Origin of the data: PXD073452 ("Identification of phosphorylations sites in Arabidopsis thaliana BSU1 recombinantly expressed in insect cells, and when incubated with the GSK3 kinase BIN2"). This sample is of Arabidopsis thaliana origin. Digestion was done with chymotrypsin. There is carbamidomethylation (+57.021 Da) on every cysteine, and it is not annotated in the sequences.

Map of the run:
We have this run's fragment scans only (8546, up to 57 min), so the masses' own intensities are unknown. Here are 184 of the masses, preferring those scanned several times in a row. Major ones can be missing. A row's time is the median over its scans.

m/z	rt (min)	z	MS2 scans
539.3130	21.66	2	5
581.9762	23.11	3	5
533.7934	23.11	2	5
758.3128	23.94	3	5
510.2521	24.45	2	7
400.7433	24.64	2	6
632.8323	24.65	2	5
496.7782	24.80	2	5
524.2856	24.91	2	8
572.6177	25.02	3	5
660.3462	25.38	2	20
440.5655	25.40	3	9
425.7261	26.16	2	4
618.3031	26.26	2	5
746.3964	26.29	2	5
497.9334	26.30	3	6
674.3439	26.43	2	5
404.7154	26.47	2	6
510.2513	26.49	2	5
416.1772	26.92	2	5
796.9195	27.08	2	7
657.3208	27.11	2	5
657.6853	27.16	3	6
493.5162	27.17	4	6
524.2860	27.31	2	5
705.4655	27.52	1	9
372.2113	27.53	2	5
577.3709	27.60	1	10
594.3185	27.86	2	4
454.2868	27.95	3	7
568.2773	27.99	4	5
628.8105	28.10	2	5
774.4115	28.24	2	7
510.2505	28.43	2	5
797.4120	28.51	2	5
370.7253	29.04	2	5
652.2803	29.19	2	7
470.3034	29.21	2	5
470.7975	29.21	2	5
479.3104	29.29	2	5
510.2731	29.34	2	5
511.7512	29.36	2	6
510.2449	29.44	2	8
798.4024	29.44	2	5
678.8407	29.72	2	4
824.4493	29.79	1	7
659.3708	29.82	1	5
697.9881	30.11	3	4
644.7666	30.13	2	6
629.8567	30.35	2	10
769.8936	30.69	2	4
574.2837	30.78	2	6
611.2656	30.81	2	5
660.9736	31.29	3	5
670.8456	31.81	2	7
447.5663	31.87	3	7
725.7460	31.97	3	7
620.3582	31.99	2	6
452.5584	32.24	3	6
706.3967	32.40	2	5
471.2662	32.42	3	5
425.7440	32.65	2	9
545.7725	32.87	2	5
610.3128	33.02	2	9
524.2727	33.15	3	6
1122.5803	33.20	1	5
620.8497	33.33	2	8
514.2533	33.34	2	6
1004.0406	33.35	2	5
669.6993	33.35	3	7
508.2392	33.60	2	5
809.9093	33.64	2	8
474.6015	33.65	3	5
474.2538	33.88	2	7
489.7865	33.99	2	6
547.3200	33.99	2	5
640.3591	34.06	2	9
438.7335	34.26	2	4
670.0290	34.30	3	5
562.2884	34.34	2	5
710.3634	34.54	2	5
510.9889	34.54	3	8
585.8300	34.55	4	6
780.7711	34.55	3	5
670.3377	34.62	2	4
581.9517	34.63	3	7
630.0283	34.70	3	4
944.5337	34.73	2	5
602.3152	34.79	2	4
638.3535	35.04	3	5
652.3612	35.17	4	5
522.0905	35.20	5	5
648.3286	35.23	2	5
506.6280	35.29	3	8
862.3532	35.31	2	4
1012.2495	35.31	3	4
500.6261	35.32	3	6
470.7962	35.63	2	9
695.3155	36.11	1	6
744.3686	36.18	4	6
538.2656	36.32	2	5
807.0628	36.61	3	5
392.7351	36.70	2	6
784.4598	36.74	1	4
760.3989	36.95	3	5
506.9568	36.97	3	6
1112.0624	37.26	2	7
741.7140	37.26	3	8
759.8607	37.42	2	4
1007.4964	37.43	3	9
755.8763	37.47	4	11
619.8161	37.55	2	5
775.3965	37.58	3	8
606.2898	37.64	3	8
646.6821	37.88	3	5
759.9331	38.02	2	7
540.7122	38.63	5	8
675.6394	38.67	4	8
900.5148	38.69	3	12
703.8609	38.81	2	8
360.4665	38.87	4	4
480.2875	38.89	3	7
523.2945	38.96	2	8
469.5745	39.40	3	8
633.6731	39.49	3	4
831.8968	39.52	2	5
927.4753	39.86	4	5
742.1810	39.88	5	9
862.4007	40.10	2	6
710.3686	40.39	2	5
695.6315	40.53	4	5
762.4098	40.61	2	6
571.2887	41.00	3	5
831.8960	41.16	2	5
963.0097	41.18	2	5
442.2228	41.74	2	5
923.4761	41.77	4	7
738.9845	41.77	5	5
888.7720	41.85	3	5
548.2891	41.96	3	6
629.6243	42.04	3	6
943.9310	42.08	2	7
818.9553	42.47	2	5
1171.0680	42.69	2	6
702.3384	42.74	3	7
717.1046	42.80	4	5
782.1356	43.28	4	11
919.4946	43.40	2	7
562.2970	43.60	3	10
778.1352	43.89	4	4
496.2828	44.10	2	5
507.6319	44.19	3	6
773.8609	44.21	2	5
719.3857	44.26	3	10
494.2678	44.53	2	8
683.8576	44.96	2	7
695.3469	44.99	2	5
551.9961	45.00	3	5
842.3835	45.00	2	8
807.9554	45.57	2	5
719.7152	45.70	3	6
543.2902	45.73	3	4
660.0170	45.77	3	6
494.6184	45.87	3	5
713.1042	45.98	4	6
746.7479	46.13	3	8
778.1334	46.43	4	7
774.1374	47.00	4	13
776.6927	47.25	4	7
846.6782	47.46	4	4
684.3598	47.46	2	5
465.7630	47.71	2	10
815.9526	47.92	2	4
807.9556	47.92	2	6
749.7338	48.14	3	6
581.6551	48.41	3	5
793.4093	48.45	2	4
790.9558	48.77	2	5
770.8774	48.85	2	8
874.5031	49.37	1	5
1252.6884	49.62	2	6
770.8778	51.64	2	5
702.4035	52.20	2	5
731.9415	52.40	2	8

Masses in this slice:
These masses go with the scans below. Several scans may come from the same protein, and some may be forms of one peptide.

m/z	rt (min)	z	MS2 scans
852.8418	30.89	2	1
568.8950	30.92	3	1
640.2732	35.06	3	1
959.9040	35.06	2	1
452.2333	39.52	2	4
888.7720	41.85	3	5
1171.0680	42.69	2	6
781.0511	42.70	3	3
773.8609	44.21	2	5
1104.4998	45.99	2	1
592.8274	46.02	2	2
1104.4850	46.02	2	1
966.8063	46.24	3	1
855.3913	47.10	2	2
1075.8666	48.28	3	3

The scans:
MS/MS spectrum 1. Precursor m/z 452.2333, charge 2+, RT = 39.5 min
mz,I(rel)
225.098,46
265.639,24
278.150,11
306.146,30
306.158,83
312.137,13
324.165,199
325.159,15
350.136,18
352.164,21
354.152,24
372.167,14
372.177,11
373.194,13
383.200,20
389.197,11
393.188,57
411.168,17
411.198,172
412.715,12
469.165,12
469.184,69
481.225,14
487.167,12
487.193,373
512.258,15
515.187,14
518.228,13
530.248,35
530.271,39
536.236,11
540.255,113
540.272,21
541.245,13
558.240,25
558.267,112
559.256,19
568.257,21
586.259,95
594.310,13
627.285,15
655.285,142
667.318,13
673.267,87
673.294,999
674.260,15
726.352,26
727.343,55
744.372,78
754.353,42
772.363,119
Annotated peaks: b_6 at 673.294; int(HSFD) at 487.193; b_3 at 324.165; b_4 at 411.198; b_6-H2O at 655.285; b_7 at 772.363; b_5-H2O at 540.255; b_5 at 558.267; b_3-H2O at 306.158; a_7 at 744.372; b_4-H2O at 393.188; int(HS) at 225.098; b_7-H2O at 754.353; a_5 at 530.271; int(SFD) at 350.136; int(HSF) at 372.167
Likeliest peptide: SVHSFDVL
How sure: 98%

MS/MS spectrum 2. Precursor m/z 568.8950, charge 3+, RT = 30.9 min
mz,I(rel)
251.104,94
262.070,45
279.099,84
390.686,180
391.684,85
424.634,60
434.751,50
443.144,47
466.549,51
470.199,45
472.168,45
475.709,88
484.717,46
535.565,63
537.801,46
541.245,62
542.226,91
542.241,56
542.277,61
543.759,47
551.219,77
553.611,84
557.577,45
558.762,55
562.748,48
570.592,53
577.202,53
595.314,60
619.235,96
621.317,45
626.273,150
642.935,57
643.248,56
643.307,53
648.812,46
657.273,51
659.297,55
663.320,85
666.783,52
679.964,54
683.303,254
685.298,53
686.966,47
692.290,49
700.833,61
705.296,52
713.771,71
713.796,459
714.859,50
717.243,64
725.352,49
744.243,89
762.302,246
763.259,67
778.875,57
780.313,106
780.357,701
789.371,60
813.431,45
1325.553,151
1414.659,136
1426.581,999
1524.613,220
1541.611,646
Annotated peaks: y_12 at 1426.581; y_7 at 780.357; y_13 at 1541.611; y_12 2+ at 713.796; y_6 at 683.303; y_13-H2O 2+ at 762.302; y_7 2+ at 390.686; y_11 at 1325.553; y_5 at 626.273; a_2 at 251.104; b_2 at 279.099; y_9 2+ at 541.245; b_11 2+ at 666.783
Likeliest peptide: YDTDEDWPGPRCGH
How sure: 99%

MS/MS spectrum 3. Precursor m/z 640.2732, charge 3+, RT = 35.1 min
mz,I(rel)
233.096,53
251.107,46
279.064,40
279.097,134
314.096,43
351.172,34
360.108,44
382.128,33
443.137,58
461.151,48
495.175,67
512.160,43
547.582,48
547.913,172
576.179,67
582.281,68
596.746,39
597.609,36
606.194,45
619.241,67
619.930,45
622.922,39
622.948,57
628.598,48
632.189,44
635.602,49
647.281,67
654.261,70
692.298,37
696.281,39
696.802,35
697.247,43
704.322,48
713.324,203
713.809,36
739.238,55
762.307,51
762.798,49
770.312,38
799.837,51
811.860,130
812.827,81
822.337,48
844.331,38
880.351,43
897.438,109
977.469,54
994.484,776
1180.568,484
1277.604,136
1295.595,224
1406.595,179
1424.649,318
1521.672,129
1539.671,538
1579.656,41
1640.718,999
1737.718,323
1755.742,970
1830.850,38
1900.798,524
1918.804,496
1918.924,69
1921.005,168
Compared with scan 2, the neutral mass is about 214.13 Da heavier. Recurring here: that scan's b_2. Shifted by that mass: scan 2's y_6 to 897.438 (y_8 here), y_7 to 994.484 (y_9 here), y_11 to 1539.671 (y_13 here), y_12 to 1640.718 (y_14 here), y_13 to 1755.742 (y_15 here).
Annotated peaks: y_14 at 1640.718; y_15 at 1755.742; y_9 at 994.484; y_13 at 1539.671; precursor at 1918.804; y_10 at 1180.568; y_15-H2O at 1737.718; y_12 at 1424.649; y_11 at 1295.595; y_11-H2O at 1277.604; b_2 at 279.097; y_14-H2O 2+ at 811.860; y_13-H2O at 1521.672; y_8 at 897.438; y_10-NH3 2+ at 582.281; b_4 at 495.175; b_6 at 739.238; y_9-NH3 at 977.469; int(DTDE) at 461.151; a_2 at 251.107
Likeliest peptide: YDTDEDWPGPRCGHTL
How sure: 99%

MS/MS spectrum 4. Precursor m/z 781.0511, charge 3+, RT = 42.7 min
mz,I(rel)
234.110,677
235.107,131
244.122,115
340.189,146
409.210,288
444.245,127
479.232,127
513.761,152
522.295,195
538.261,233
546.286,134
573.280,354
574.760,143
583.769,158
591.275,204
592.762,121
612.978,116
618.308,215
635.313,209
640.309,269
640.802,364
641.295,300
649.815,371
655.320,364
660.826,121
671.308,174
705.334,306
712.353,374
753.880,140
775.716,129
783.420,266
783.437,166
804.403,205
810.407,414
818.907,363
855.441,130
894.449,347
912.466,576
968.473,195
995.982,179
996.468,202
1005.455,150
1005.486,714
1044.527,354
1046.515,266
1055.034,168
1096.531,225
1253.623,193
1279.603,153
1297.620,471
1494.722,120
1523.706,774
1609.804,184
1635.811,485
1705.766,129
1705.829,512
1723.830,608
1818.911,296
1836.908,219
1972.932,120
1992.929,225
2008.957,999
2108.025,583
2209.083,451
Annotated peaks: b_21 at 2008.957; b_16 at 1523.706; y_2 at 234.110; b_18 at 1723.830; b_22 at 2108.025; b_18-H2O at 1705.829; b_14 at 1297.620; b_23 at 2209.083; b_14-NH3 2+ at 640.802; b_17 2+ at 818.907; y_10 at 1044.527; y_7 at 705.334; b_19-H2O at 1818.911; b_14-H2O 2+ at 640.309; b_23-NH3 2+ at 1096.531; b_19 at 1836.908; y_6 at 618.308; b_21-NH3 2+ at 996.468; b_21-H2O 2+ at 995.982; b_13-H2O 2+ at 583.769; b_14-H2O at 1279.603; int(LPE) at 340.189; b_13 2+ at 592.762
Likeliest peptide: GGSTTAVANHNSSLPEISLDGVTN
How sure: 90%

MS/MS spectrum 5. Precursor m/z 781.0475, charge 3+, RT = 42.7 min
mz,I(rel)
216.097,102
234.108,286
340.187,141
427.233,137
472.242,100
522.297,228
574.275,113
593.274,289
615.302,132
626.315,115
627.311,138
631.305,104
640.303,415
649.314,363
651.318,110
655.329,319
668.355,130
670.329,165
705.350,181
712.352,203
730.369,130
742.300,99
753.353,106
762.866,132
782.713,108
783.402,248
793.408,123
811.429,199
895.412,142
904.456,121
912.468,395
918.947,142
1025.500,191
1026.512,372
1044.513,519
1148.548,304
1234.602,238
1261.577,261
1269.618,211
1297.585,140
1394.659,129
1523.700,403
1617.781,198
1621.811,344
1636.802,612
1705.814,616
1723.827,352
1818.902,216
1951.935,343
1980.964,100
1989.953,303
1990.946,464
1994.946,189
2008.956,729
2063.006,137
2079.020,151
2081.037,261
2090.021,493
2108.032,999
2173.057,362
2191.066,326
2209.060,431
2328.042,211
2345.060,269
Same precursor as scan 4 and at about the same time. The peaks in common include scan 4's b_16, b_18, b_21, b_22, b_23, y_2, y_7 and y_10.
Annotated peaks: b_22 at 2108.032; b_21 at 2008.956; b_18-H2O at 1705.814; b_17 at 1636.802; y_10 at 1044.513; b_22-H2O at 2090.021; b_21-H2O at 1990.946; b_23 at 2209.060; b_14-H2O 2+ at 640.303; b_16 at 1523.700; y_10-H2O at 1026.512; b_14 2+ at 649.314; b_18 at 1723.827; b_20 at 1951.935; b_23-H2O at 2191.066; int(PEISLD) at 655.329; y_2 at 234.108; b_19-H2O at 1818.902; y_7 at 705.350; b_19 2+ at 918.947; int(LPE) at 340.187; b_8-H2O at 627.311; b_15 at 1394.659; b_7 at 574.275; b_16-H2O 2+ at 753.353; y_2-H2O at 216.097; a_21 at 1980.964
Likeliest peptide: GGSTTAVANHNSSLPEISLDGVTN
How sure: 90%

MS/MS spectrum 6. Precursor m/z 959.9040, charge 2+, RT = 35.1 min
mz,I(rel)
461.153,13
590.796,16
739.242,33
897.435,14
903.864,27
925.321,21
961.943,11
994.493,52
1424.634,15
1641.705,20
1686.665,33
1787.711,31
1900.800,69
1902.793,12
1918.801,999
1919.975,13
Same neutral mass as scan 3, at another charge and at about the same time. Recurring here: scan 3's b_6, y_8, y_9 and y_12.
Annotated peaks: precursor at 1918.801; y_9 at 994.493; b_6 at 739.242; b_14 at 1686.665; b_15 at 1787.711; b_7 at 925.321; y_10 2+ at 590.796; y_12 at 1424.634; y_8 at 897.435
Likeliest peptide: YDTDEDWPGPRCGHTL
How sure: 90%

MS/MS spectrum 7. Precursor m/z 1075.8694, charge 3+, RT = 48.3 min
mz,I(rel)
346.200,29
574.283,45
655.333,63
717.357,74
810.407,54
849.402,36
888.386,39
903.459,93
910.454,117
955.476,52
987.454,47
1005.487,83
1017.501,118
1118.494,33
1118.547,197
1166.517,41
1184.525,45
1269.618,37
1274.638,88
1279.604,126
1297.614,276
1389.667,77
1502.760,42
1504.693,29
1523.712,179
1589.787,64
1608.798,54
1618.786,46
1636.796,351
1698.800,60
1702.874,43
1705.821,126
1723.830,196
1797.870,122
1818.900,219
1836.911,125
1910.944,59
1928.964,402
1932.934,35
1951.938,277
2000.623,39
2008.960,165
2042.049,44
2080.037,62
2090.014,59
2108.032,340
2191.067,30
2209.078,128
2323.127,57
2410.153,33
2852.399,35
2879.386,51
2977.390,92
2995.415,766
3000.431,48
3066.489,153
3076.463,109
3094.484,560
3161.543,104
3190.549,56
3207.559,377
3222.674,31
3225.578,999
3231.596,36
Relative to scan 4, this peptide measures about 884.45 Da heavier. Shared peaks include scan 4's b_14, b_16, b_18, b_19, b_21, b_22 and b_23. Moved by the same mass: scan 4's y_2 to 1118.547 (y_10 here), y_6 to 1502.760 (y_14 here), y_7 to 1589.787 (y_15 here), y_10 to 1928.964 (y_18 here).
Annotated peaks: precursor at 3225.578; b_30 at 2995.415; b_31 at 3094.484; y_18 at 1928.964; b_17 at 1636.796; b_22 at 2108.032; b_20 at 1951.938; b_14 at 1297.614; b_19-H2O at 1818.900; y_10 at 1118.547; b_18 at 1723.830; b_16 at 1523.712; b_21 at 2008.960; a_31 at 3066.489; b_23 at 2209.078; b_18-H2O at 1705.821; b_14-H2O at 1279.604; b_19 at 1836.911; y_9 at 1017.501; b_19-NH3 2+ at 910.454; b_31-H2O at 3076.463; y_8 at 903.459; b_30-H2O at 2977.390; y_12 at 1274.638; y_13 at 1389.667; y_6 at 717.357; y_15 at 1589.787; int(PEISLD) at 655.333; a_22 at 2080.037; y_18-H2O at 1910.944; b_22-H2O at 2090.014; b_24 at 2323.127; a_17 at 1608.798; b_17-H2O at 1618.786; b_13 at 1184.525; b_7 at 574.283; y_19 at 2042.049; y_16 at 1702.874; y_14 at 1502.760; b_13-H2O at 1166.517; a_14 at 1269.618; b_25 at 2410.153; b_23-H2O at 2191.067; y_3 at 346.200
Likeliest peptide: GGSTTAVANHNSSLPEISLDGVTNSVHSFDVL
How sure: 99%

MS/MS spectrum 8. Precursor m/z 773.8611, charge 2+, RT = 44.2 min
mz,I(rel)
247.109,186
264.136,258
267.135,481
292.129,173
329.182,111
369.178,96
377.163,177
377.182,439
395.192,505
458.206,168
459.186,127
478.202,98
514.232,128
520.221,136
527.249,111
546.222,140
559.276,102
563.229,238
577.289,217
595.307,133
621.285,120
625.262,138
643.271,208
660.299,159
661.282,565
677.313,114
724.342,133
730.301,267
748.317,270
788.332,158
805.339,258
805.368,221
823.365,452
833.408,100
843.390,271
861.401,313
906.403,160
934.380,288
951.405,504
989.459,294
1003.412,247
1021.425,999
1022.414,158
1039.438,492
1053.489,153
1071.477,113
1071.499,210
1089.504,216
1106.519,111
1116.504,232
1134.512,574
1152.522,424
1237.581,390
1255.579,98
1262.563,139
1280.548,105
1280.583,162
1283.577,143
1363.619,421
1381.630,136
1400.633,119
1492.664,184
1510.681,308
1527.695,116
Annotated peaks: b_9-H2O at 1021.425; b_10-H2O at 1134.512; int(PSPSYE) at 661.282; y_3 at 395.192; b_9 at 1039.438; y_2 at 267.135; b_7 at 823.365; y_3-H2O at 377.182; b_10 at 1152.522; b_12-H2O at 1363.619; y_11-H2O at 1237.581; a_2 at 264.136; y_9 at 1071.499; b_6-NH3 at 643.271; b_2 at 292.129; b_4-H2O at 458.206; b_11 at 1280.583; b_6 at 660.299; b_9-NH3 at 1022.414; y_9-H2O at 1053.489; b_11-H2O at 1262.563; b_12 at 1381.630; y_5 at 595.307; b_4-NH3 at 459.186; y_12-H2O at 1400.633; int(PSYESI) at 677.313; int(SIQ) at 329.182; y_11 at 1255.579; int(PSPS) at 369.178
Likeliest peptide: QYPSPSYESIQTF
How sure: 99%

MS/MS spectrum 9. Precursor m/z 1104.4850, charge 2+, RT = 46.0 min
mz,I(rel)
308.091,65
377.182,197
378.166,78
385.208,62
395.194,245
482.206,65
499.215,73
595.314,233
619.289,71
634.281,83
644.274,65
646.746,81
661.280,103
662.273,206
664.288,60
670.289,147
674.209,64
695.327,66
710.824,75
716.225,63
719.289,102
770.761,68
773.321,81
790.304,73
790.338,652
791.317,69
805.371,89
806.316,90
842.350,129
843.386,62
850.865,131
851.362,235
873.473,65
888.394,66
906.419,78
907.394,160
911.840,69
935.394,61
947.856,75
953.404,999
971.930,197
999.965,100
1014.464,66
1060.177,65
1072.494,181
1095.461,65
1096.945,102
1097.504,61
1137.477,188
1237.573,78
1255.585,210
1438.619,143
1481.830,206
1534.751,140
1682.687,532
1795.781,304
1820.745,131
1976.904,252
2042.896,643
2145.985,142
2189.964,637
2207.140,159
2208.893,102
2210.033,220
Against scan 8, this peptide measures about 661.25 Da heavier. Shared peaks include scan 8's y_3, y_5 and y_11. Moved by the same mass: that scan's b_12 to 2042.896 (b_18 here).
Annotated peaks: b_8 at 953.404; b_7 at 790.338; b_18 at 2042.896; b_15-H2O at 1682.687; b_16-H2O at 1795.781; y_3 at 395.194; y_5 at 595.314; y_11 at 1255.585; b_6 at 662.273; y_3-H2O at 377.182; b_10 at 1137.477; int(PSPSYE) at 661.280; a_6 at 634.281; b_7-NH3 at 773.321; y_3-NH3 at 378.166; y_11-H2O at 1237.573; b_5 at 499.215; b_6-H2O at 644.274; b_8-H2O at 935.394
Likeliest peptide: APDQSYQYPSPSYESIQTF
How sure: 90%

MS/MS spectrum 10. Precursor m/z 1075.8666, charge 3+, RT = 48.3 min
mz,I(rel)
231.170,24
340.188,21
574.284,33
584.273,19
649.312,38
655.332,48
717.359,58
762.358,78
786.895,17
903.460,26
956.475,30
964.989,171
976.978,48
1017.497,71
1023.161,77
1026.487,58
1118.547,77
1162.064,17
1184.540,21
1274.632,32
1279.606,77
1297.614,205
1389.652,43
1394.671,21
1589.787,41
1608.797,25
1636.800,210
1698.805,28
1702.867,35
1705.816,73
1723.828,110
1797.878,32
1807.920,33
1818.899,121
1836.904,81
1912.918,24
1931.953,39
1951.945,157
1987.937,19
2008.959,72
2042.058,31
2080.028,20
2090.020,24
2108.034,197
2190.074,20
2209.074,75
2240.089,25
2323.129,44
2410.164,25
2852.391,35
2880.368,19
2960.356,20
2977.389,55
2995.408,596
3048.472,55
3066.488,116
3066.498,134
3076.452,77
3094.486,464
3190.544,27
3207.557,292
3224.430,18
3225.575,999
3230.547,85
Same precursor as scan 7 and at about the same time. The peaks in common include that scan's y_8, y_9, y_10, y_12, y_13, y_15, y_16 and y_19.
Annotated peaks: precursor at 3225.575; b_30 at 2995.408; b_31 at 3094.486; b_17 at 1636.800; b_14 at 1297.614; b_22 at 2108.034; y_18 2+ at 964.989; b_20 at 1951.945; b_19-H2O at 1818.899; a_31 at 3066.488; b_18 at 1723.828; b_19 at 1836.904; b_16 2+ at 762.358; b_14-H2O at 1279.606; b_31-H2O at 3076.452; y_10 at 1118.547; b_23 at 2209.074; b_18-H2O at 1705.816; b_21 at 2008.959; y_9 at 1017.497; y_6 at 717.359; b_30-H2O at 2977.389; int(PEISLD) at 655.332; b_24 at 2323.129; y_13 at 1389.652; y_15 at 1589.787; b_14 2+ at 649.312; y_16 at 1702.867; a_29 at 2852.391; b_7 at 574.284; y_12 at 1274.632; y_19 at 2042.058; y_18-NH3 2+ at 956.475; y_8 at 903.460; a_17 at 1608.797; b_25 at 2410.164; y_2 at 231.170; b_22-H2O at 2090.020; int(LPE) at 340.188; b_13 at 1184.540; b_15 at 1394.671; a_22 at 2080.028; b_29 at 2880.368; b_24 2+ at 1162.064
Likeliest peptide: GGSTTAVANHNSSLPEISLDGVTNSVHSFDVL
How sure: 99%

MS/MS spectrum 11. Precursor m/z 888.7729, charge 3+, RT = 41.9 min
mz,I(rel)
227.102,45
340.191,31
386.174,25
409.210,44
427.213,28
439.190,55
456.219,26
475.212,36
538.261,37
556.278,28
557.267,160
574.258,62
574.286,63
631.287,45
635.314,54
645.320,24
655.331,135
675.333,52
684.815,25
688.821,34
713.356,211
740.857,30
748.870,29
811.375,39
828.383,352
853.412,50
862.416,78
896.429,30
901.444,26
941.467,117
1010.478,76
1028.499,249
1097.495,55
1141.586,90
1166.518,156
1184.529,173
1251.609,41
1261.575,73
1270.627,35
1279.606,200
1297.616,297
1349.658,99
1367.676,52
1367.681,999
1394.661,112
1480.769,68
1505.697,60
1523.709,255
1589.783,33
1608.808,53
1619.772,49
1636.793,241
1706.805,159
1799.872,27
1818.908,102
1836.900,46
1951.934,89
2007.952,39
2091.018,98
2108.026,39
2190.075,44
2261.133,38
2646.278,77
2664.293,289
Relative to scan 4, the neutral mass is about 323.17 Da heavier. Recurring here: that scan's b_14, b_16, b_19 and b_22. Moved by the same mass: scan 4's y_2 to 557.267 (y_5 here), y_6 to 941.467 (y_9 here), y_7 to 1028.499 (y_10 here), y_10 to 1367.681 (y_13 here).
Annotated peaks: y_13 at 1367.681; y_8 at 828.383; b_14 at 1297.616; precursor at 2664.293; b_16 at 1523.709; y_10 at 1028.499; b_17 at 1636.793; y_7 at 713.356; b_14-H2O at 1279.606; b_13 at 1184.529; y_5 at 557.267; b_18-NH3 at 1706.805; b_13-H2O at 1166.518; int(PEISLD) at 655.331; y_9 at 941.467; b_15 at 1394.661; b_19-H2O at 1818.908; y_13-H2O at 1349.658; y_20 at 2091.018; y_11 at 1141.586; b_20 at 1951.934; b_18 2+ at 862.416; y_14 at 1480.769; b_7 at 574.286; b_16-H2O at 1505.697; b_12 at 1097.495; y_4-NH3 at 439.190; a_17 at 1608.808; y_13-H2O 2+ at 675.333; b_18-H2O 2+ at 853.412; b_17-NH3 at 1619.772; b_19 at 1836.900; int(PE) at 227.102; y_21 at 2190.075; b_22 at 2108.026; y_22 at 2261.133; b_6 at 475.212; y_12 at 1270.627; b_10 at 896.429; b_7-H2O at 556.278; y_4 at 456.219; b_8 at 645.320
Likeliest peptide: GGSTTAVANHNSSLPEISLDGVTNSVH
How sure: 99%

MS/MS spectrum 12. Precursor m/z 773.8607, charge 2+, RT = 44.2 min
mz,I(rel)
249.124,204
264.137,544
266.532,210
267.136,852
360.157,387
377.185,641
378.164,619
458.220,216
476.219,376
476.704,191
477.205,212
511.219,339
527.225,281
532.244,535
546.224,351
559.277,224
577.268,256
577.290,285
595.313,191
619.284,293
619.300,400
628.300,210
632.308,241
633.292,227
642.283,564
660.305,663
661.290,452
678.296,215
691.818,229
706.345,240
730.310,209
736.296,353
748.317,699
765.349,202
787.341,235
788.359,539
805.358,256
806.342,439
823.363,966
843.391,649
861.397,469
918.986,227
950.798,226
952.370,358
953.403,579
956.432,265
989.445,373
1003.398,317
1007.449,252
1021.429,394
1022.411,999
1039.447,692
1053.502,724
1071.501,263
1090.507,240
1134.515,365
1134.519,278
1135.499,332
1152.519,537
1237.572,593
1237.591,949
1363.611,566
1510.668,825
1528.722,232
Same precursor as scan 8 and at about the same time. Shared peaks include that scan's b_6, b_7, b_9, b_10, y_2, y_5 and y_9.
Annotated peaks: b_9-NH3 at 1022.411; b_7 at 823.363; y_2 at 267.136; y_9-H2O at 1053.502; b_9 at 1039.447; b_6 at 660.305; y_3-H2O at 377.185; y_3-NH3 at 378.164; y_11-H2O at 1237.572; b_12-H2O at 1363.611; b_6-H2O at 642.283; a_2 at 264.137; b_10 at 1152.519; int(PSPSY) at 532.244; int(PSPSYE) at 661.290; b_7-NH3 at 806.342; b_9-H2O at 1021.429; b_4 at 476.219; b_10-H2O at 1134.515; b_10-NH3 at 1135.499; y_8-H2O at 956.432; y_9 at 1071.501; b_7-H2O at 805.358; a_6 at 632.308; y_6-H2O at 706.345; int(PSYE) at 477.205; y_2-H2O at 249.124; precursor-NH3 2+ at 765.349; y_5 at 595.313
Likeliest peptide: QYPSPSYESIQTF
How sure: 99%

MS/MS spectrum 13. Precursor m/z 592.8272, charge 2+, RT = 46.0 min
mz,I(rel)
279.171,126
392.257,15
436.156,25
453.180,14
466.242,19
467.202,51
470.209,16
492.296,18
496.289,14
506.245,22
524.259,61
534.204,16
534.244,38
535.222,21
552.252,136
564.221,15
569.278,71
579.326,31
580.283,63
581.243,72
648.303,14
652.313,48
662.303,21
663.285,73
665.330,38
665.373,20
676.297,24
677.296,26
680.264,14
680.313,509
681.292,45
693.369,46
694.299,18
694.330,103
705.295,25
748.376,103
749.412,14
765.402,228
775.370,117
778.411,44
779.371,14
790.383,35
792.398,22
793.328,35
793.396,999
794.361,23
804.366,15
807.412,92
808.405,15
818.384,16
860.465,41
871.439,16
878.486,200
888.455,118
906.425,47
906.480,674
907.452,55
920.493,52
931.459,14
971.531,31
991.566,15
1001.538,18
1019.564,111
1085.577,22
Annotated peaks: b_7 at 793.396; b_8 at 906.480; b_6 at 680.313; a_7 at 765.402; a_8 at 878.486; b_5 at 552.252; y_2 at 279.171; b_9 at 1019.564; b_6-NH3 at 663.285; a_5 at 524.259; int(NSHQ) at 467.202; a_6 at 652.313; b_5-H2O at 534.244; y_8 at 971.531; y_9 at 1085.577; b_6-H2O at 662.303; b_5-NH3 at 535.222; int(SHQL) at 466.242; int(HQLI) at 492.296; a_9 at 991.566; y_3 at 392.257
Likeliest peptide: VNNSHQLILF
How sure: 99%

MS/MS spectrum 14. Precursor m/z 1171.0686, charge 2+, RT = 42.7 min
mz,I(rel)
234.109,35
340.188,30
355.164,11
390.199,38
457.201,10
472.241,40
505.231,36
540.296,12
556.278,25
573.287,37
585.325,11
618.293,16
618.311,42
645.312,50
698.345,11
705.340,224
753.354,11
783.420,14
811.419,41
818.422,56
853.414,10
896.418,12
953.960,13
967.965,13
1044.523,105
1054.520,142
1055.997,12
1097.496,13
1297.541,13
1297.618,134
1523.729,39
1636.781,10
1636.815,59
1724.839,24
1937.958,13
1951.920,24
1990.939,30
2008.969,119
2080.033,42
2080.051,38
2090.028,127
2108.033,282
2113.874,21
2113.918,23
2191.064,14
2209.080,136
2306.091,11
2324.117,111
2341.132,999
The same neutral mass as scan 5, in a different charge state and at about the same time. The peaks in common include scan 5's b_17, b_20, b_21, b_22, b_23, y_2, y_7 and y_10.
Annotated peaks: precursor at 2341.132; b_22 at 2108.033; y_7 at 705.340; b_22 2+ at 1054.520; b_23 at 2209.080; b_14 at 1297.618; b_22-H2O at 2090.028; b_21 at 2008.969; y_10 at 1044.523; y_8 at 818.422; b_8 at 645.312; y_6 at 618.311; a_22 at 2080.033; b_16 at 1523.729; y_4 at 390.199; y_5 at 505.231; y_2 at 234.109; b_21-H2O at 1990.939; int(LPE) at 340.188; b_7-H2O at 556.278; b_20 at 1951.920; b_23-H2O at 2191.064; b_20-NH3 2+ at 967.965; y_19 at 1937.958; b_12 at 1097.496; b_10 at 896.418; b_16-H2O 2+ at 753.354; b_6-H2O at 457.201; b_17 at 1636.781; b_18-H2O 2+ at 853.414
Likeliest peptide: GGSTTAVANHNSSLPEISLDGVTN
How sure: 99%

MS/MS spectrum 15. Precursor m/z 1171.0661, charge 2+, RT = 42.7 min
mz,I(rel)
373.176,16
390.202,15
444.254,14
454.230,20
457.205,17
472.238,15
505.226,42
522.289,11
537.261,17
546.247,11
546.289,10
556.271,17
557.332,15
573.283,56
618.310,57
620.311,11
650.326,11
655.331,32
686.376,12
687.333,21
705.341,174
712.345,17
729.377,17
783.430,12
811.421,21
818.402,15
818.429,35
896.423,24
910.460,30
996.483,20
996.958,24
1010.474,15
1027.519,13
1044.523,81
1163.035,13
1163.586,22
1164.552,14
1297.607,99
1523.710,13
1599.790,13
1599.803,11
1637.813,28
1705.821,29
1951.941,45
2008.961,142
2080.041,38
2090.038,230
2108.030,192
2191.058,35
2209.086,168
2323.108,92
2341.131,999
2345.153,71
The same neutral mass as scan 5, at another charge and at about the same time. Shared peaks include scan 5's b_16, b_20, b_21, b_22, b_23, y_7 and y_10.
Annotated peaks: precursor at 2341.131; b_22 at 2108.030; y_7 at 705.341; b_23 at 2209.086; b_21 at 2008.961; b_14 at 1297.607; y_10 at 1044.523; y_6 at 618.310; b_20 at 1951.941; y_5 at 505.226; a_22 at 2080.041; b_23-H2O at 2191.058; y_8 at 818.429; int(PEISLD) at 655.331; b_18-H2O at 1705.821; b_10 at 896.423; y_7-H2O at 687.333; b_7-H2O at 556.271; b_6-H2O at 457.205; y_4-NH3 at 373.176; b_11 at 1010.474; y_4 at 390.202; b_16 at 1523.710
Likeliest peptide: GGSTTAVANHNSSLPEISLDGVTN
How sure: 90%

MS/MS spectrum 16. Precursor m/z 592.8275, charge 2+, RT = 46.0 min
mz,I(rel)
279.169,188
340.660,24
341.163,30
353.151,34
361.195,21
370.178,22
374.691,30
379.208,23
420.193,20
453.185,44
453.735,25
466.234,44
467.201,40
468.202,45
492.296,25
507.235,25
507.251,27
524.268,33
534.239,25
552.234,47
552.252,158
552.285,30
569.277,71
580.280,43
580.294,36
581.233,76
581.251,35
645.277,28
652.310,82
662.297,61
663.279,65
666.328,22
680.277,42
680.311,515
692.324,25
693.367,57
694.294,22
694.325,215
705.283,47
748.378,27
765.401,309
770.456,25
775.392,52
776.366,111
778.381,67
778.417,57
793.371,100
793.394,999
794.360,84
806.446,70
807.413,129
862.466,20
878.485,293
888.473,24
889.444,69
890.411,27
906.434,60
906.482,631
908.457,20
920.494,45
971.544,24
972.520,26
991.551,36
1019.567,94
The same precursor as scan 13 and at about the same time. The peaks in common include that scan's b_5, b_6, b_7, b_8, b_9, y_2 and y_8.
Annotated peaks: b_7 at 793.394; b_8 at 906.482; b_6 at 680.311; a_7 at 765.401; a_8 at 878.485; y_2 at 279.169; b_5 at 552.252; b_7-NH3 at 776.366; b_9 at 1019.567; b_8-NH3 at 889.444; b_6-NH3 at 663.279; b_6-H2O at 662.297; b_7-H2O at 775.392; int(NNSH) at 453.185; int(NSHQ) at 467.201; b_5-H2O at 534.239; y_6 at 770.456; int(HQLI) at 492.296; y_8 at 971.544; b_8-H2O at 888.473; b_6 2+ at 340.660; int(HQL) at 379.208
Likeliest peptide: VNNSHQLILF
How sure: 99%

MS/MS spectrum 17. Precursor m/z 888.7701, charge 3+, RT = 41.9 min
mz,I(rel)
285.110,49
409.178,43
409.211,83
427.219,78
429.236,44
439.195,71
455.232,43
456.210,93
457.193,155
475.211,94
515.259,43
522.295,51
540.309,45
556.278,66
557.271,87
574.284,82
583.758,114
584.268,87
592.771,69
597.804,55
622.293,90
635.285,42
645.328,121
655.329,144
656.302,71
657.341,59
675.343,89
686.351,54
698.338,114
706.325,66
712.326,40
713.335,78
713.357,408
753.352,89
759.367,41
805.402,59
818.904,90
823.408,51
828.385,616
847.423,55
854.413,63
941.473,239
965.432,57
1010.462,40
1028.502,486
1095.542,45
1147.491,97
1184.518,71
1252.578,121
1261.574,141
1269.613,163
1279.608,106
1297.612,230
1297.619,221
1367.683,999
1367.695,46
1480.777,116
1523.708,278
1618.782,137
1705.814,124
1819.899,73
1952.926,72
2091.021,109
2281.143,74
The same precursor as scan 11 and at about the same time. Recurring here: that scan's y_5, y_7, y_8, y_9, y_10, y_13, y_14 and y_20.
Annotated peaks: y_13 at 1367.683; y_8 at 828.385; y_10 at 1028.502; y_7 at 713.357; b_16 at 1523.708; y_9 at 941.473; b_14 at 1297.612; a_14 at 1269.613; int(PEISLD) at 655.329; b_17-H2O at 1618.782; b_18-H2O at 1705.814; b_8 at 645.328; y_14 at 1480.777; b_13-H2O 2+ at 583.758; y_20 at 2091.021; b_14-H2O at 1279.608; b_6 at 475.211; b_17 2+ at 818.904; b_16-H2O 2+ at 753.352; y_13-H2O 2+ at 675.343; y_5 at 557.271; b_7 at 574.284; int(SLPE) at 427.219; b_19-NH3 at 1819.899; y_4-NH3 at 439.195; b_13 at 1184.518; b_13 2+ at 592.771; b_7-H2O at 556.278; y_21 2+ at 1095.542; int(ISLD) at 429.236; b_9 at 759.367; b_11 at 1010.462
Likeliest peptide: GGSTTAVANHNSSLPEISLDGVTNSVH
How sure: 99%

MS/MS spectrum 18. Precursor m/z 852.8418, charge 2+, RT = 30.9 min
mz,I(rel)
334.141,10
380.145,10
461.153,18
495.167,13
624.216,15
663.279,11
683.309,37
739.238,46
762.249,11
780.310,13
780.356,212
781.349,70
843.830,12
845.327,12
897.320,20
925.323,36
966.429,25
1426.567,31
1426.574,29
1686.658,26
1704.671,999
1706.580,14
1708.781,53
Same neutral mass as scan 2, at another charge and at about the same time. Shared peaks include that scan's y_6, y_7 and y_12.
Annotated peaks: precursor at 1704.671; y_7 at 780.356; b_6 at 739.238; y_6 at 683.309; b_7 at 925.323; y_12 at 1426.574; y_8 at 966.429; a_7 at 897.320; int(DTDE) at 461.153; b_5 at 624.216; b_4 at 495.167; precursor-H2O 2+ at 843.830; y_11 2+ at 663.279; b_3 at 380.145
Likeliest peptide: YDTDEDWPGPRCGH
How sure: 99%

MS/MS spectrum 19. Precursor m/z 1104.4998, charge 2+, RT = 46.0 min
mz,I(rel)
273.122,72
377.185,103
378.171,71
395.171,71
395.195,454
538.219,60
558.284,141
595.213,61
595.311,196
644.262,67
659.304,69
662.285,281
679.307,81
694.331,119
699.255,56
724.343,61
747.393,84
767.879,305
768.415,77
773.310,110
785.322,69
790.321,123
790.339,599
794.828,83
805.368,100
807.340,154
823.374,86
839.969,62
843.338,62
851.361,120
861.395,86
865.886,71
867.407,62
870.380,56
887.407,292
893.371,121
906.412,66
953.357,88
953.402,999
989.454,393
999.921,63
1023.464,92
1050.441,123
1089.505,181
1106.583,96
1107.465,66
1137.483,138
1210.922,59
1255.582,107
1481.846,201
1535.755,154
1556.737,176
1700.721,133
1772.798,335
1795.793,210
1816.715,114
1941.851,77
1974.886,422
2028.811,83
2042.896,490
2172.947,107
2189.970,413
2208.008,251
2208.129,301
The same precursor as scan 9 and at about the same time. Shared peaks include that scan's b_6, b_7, b_8, b_10, b_18, y_3, y_5 and y_11.
Annotated peaks: b_8 at 953.402; b_7 at 790.339; b_18 at 2042.896; y_3 at 395.195; y_7 at 887.407; b_6 at 662.285; b_16-H2O at 1795.793; y_5 at 595.311; b_10 at 1137.483; b_15 at 1700.721; b_9 at 1050.441; b_7-NH3 at 773.310; y_11 at 1255.582; y_3-H2O at 377.185; b_17 at 1941.851; y_3-NH3 at 378.171; b_6-H2O at 644.262; y_6 at 724.343; y_7-NH3 at 870.380
Likeliest peptide: APDQSYQYPSPSYESIQTF
How sure: 99%

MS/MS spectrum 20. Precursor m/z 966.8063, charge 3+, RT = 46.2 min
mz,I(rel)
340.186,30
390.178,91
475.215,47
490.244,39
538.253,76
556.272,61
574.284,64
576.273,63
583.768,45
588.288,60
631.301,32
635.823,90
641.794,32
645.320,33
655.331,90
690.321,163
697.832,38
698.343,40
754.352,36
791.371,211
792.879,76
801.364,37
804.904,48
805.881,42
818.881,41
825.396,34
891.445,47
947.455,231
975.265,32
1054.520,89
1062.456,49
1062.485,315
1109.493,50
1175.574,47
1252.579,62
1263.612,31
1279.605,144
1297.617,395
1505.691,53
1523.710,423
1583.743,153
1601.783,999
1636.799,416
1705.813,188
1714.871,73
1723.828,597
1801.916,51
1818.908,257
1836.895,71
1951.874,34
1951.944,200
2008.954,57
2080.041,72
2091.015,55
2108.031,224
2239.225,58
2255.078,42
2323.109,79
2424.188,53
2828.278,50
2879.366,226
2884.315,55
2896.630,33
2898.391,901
Compared with scan 11, this peptide measures about 234.10 Da heavier. Shared peaks include that scan's b_7, b_8, b_14, b_16, b_17, b_19, b_20 and b_22. Moved by the same mass: that scan's y_4 to 690.321 (y_6 here), y_5 to 791.371 (y_7 here), y_7 to 947.455 (y_9 here), y_8 to 1062.485 (y_10 here), y_9 to 1175.574 (y_11 here).
Annotated peaks: y_15 at 1601.783; precursor at 2898.391; b_18 at 1723.828; b_16 at 1523.710; b_17 at 1636.799; b_14 at 1297.617; y_10 at 1062.485; b_19-H2O at 1818.908; y_9 at 947.455; b_22 at 2108.031; y_7 at 791.371; b_20 at 1951.944; b_18-H2O at 1705.813; y_6 at 690.321; b_14-H2O at 1279.605; y_3 at 390.178; int(PEISLD) at 655.331; b_22 2+ at 1054.520; b_24 at 2323.109; y_15-NH3 2+ at 792.879; y_16 at 1714.871; a_22 at 2080.041; b_19 at 1836.895; b_7 at 574.284; y_5 at 576.273; b_7-H2O at 556.272; y_11 2+ at 588.288; b_21 at 2008.954; b_22-NH3 at 2091.015; b_16-H2O at 1505.691; y_23 at 2424.188; y_17 at 1801.916; b_6 at 475.215; y_11 at 1175.574; b_13-H2O 2+ at 583.768; b_15 2+ at 697.832; b_8 at 645.320; int(LPE) at 340.186
Likeliest peptide: GGSTTAVANHNSSLPEISLDGVTNSVHSF
How sure: 99%

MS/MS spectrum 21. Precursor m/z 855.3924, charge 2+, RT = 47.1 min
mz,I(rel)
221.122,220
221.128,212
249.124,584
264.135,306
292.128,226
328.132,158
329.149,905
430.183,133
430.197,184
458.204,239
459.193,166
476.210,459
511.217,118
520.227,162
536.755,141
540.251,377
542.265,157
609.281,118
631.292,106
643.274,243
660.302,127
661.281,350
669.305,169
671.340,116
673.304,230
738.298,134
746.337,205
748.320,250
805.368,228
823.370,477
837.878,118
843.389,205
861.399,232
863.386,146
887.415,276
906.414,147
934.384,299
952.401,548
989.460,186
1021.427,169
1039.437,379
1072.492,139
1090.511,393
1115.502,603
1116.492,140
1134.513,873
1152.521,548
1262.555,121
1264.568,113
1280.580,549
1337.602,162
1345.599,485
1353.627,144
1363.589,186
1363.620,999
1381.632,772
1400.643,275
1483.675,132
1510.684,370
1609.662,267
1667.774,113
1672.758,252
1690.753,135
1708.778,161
Against scan 8, this peptide measures about 163.06 Da heavier. Shared peaks include scan 8's b_2, b_6, b_7, b_9, b_10, b_11 and b_12. Moved by the same mass: scan 8's y_2 to 430.197 (y_3 here).
Annotated peaks: b_12-H2O at 1363.620; y_2 at 329.149; b_10-H2O at 1134.513; b_12 at 1381.632; int(TF) at 249.124; b_11 at 1280.580; b_8 at 952.401; b_10 at 1152.521; b_7 at 823.370; b_4 at 476.210; b_9 at 1039.437; y_4-H2O at 540.251; b_13-H2O at 1510.684; int(PSPSYE) at 661.281; a_2 at 264.135; y_7 at 887.415; y_12-H2O at 1400.643; b_6-NH3 at 643.274; b_4-H2O at 458.204; b_2 at 292.128; int(TF-CO) at 221.128; y_3 at 430.197; b_9-H2O at 1021.427; a_12 at 1353.627; b_6 at 660.302; y_5 at 671.340
Likeliest peptide: QYPSPSYESIQTFY
How sure: 99%

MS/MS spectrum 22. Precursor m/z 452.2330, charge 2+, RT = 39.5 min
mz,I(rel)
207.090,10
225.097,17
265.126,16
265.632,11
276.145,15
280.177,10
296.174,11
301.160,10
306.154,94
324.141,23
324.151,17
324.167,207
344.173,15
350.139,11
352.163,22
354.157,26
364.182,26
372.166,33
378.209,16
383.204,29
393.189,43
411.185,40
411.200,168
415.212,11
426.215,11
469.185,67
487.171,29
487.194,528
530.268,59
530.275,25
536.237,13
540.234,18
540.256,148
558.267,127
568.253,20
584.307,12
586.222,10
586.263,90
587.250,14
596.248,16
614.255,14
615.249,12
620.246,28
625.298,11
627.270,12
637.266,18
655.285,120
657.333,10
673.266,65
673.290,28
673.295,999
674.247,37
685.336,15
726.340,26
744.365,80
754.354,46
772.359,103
Same precursor as scan 1 and at about the same time. Shared peaks include scan 1's b_3, b_4, b_5, b_6 and b_7.
Annotated peaks: b_6 at 673.295; int(HSFD) at 487.194; b_3 at 324.167; b_4 at 411.200; b_5-H2O at 540.256; b_5 at 558.267; b_6-H2O at 655.285; b_7 at 772.359; b_3-H2O at 306.154; a_7 at 744.365; b_7-H2O at 754.354; b_4-H2O at 393.189; int(HSF) at 372.166; a_4 at 383.204; int(HSF-H2O) at 354.157; a_5 at 530.275; int(HS) at 225.097; a_3 at 296.174
Likeliest peptide: SVHSFDVL
How sure: 99%

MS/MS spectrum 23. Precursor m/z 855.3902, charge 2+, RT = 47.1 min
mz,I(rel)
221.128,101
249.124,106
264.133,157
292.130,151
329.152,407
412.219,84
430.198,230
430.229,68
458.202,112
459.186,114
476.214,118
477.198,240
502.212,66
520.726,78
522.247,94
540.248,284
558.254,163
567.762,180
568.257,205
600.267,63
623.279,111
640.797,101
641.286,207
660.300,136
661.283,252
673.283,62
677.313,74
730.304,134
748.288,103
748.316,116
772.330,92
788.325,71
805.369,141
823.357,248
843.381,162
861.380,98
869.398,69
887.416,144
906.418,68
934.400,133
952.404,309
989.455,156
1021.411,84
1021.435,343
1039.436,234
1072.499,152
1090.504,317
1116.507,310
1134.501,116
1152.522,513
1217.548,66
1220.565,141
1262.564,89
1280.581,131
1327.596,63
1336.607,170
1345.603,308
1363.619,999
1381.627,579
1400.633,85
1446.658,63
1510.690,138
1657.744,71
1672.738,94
Same precursor as scan 21 and at about the same time. Recurring here: that scan's b_8, b_9, b_10, b_11, b_12, y_2, y_3 and y_7.
Annotated peaks: b_12-H2O at 1363.619; b_12 at 1381.627; b_10 at 1152.522; y_2 at 329.152; b_9-H2O at 1021.435; b_8 at 952.404; y_4-H2O at 540.248; int(PSPSYE) at 661.283; b_7 at 823.357; int(PSYE) at 477.198; b_9 at 1039.436; y_3 at 430.198; y_4 at 558.254; a_2 at 264.133; b_2 at 292.130; y_7 at 887.416; b_13-H2O at 1510.690; b_6 at 660.300; b_8-H2O at 934.400; b_11 at 1280.581; b_4 at 476.214; b_4-NH3 at 459.186; b_4-H2O at 458.202; int(TF) at 249.124; int(TF-CO) at 221.128; b_11-H2O at 1262.564; y_12-H2O at 1400.633; int(PSYESI) at 677.313; y_7-H2O at 869.398; int(SIQT) at 430.229; y_10-NH3 at 1217.548
Likeliest peptide: QYPSPSYESIQTFY
How sure: 99%

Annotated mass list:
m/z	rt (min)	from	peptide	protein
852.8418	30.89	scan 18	YDTDEDWPGPRCGH	BSU1
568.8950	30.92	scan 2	YDTDEDWPGPRCGH	BSU1
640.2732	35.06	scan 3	YDTDEDWPGPRCGHTL	BSU1
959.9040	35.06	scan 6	YDTDEDWPGPRCGHTL	BSU1
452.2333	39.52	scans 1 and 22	SVHSFDVL	BSU1
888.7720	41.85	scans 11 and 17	GGSTTAVANHNSSLPEISLDGVTNSVH	BSU1
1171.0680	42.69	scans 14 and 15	GGSTTAVANHNSSLPEISLDGVTN	BSU1
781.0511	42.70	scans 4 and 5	GGSTTAVANHNSSLPEISLDGVTN	BSU1
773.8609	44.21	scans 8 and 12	QYPSPSYESIQTF	BSU1
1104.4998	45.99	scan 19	APDQSYQYPSPSYESIQTF	BSU1
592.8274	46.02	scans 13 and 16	VNNSHQLILF	BSU1
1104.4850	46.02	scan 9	APDQSYQYPSPSYESIQTF	BSU1
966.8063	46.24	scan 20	GGSTTAVANHNSSLPEISLDGVTNSVHSF	BSU1
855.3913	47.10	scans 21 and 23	QYPSPSYESIQTFY	BSU1
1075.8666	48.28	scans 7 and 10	GGSTTAVANHNSSLPEISLDGVTNSVHSFDVL	BSU1

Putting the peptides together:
- Scans 1, 2, 3, 4, 5, 6, 7, 8, 9, 10, 11, 12, 13, 14, 15, 16, 17, 18, 19, 20, 21, 22 and 23: 11 peptides of Serine/threonine-protein phosphatase BSU1 (BSU1, Q9LR78). These scans cover residues 2-36 and 41-82 of its 793 residues.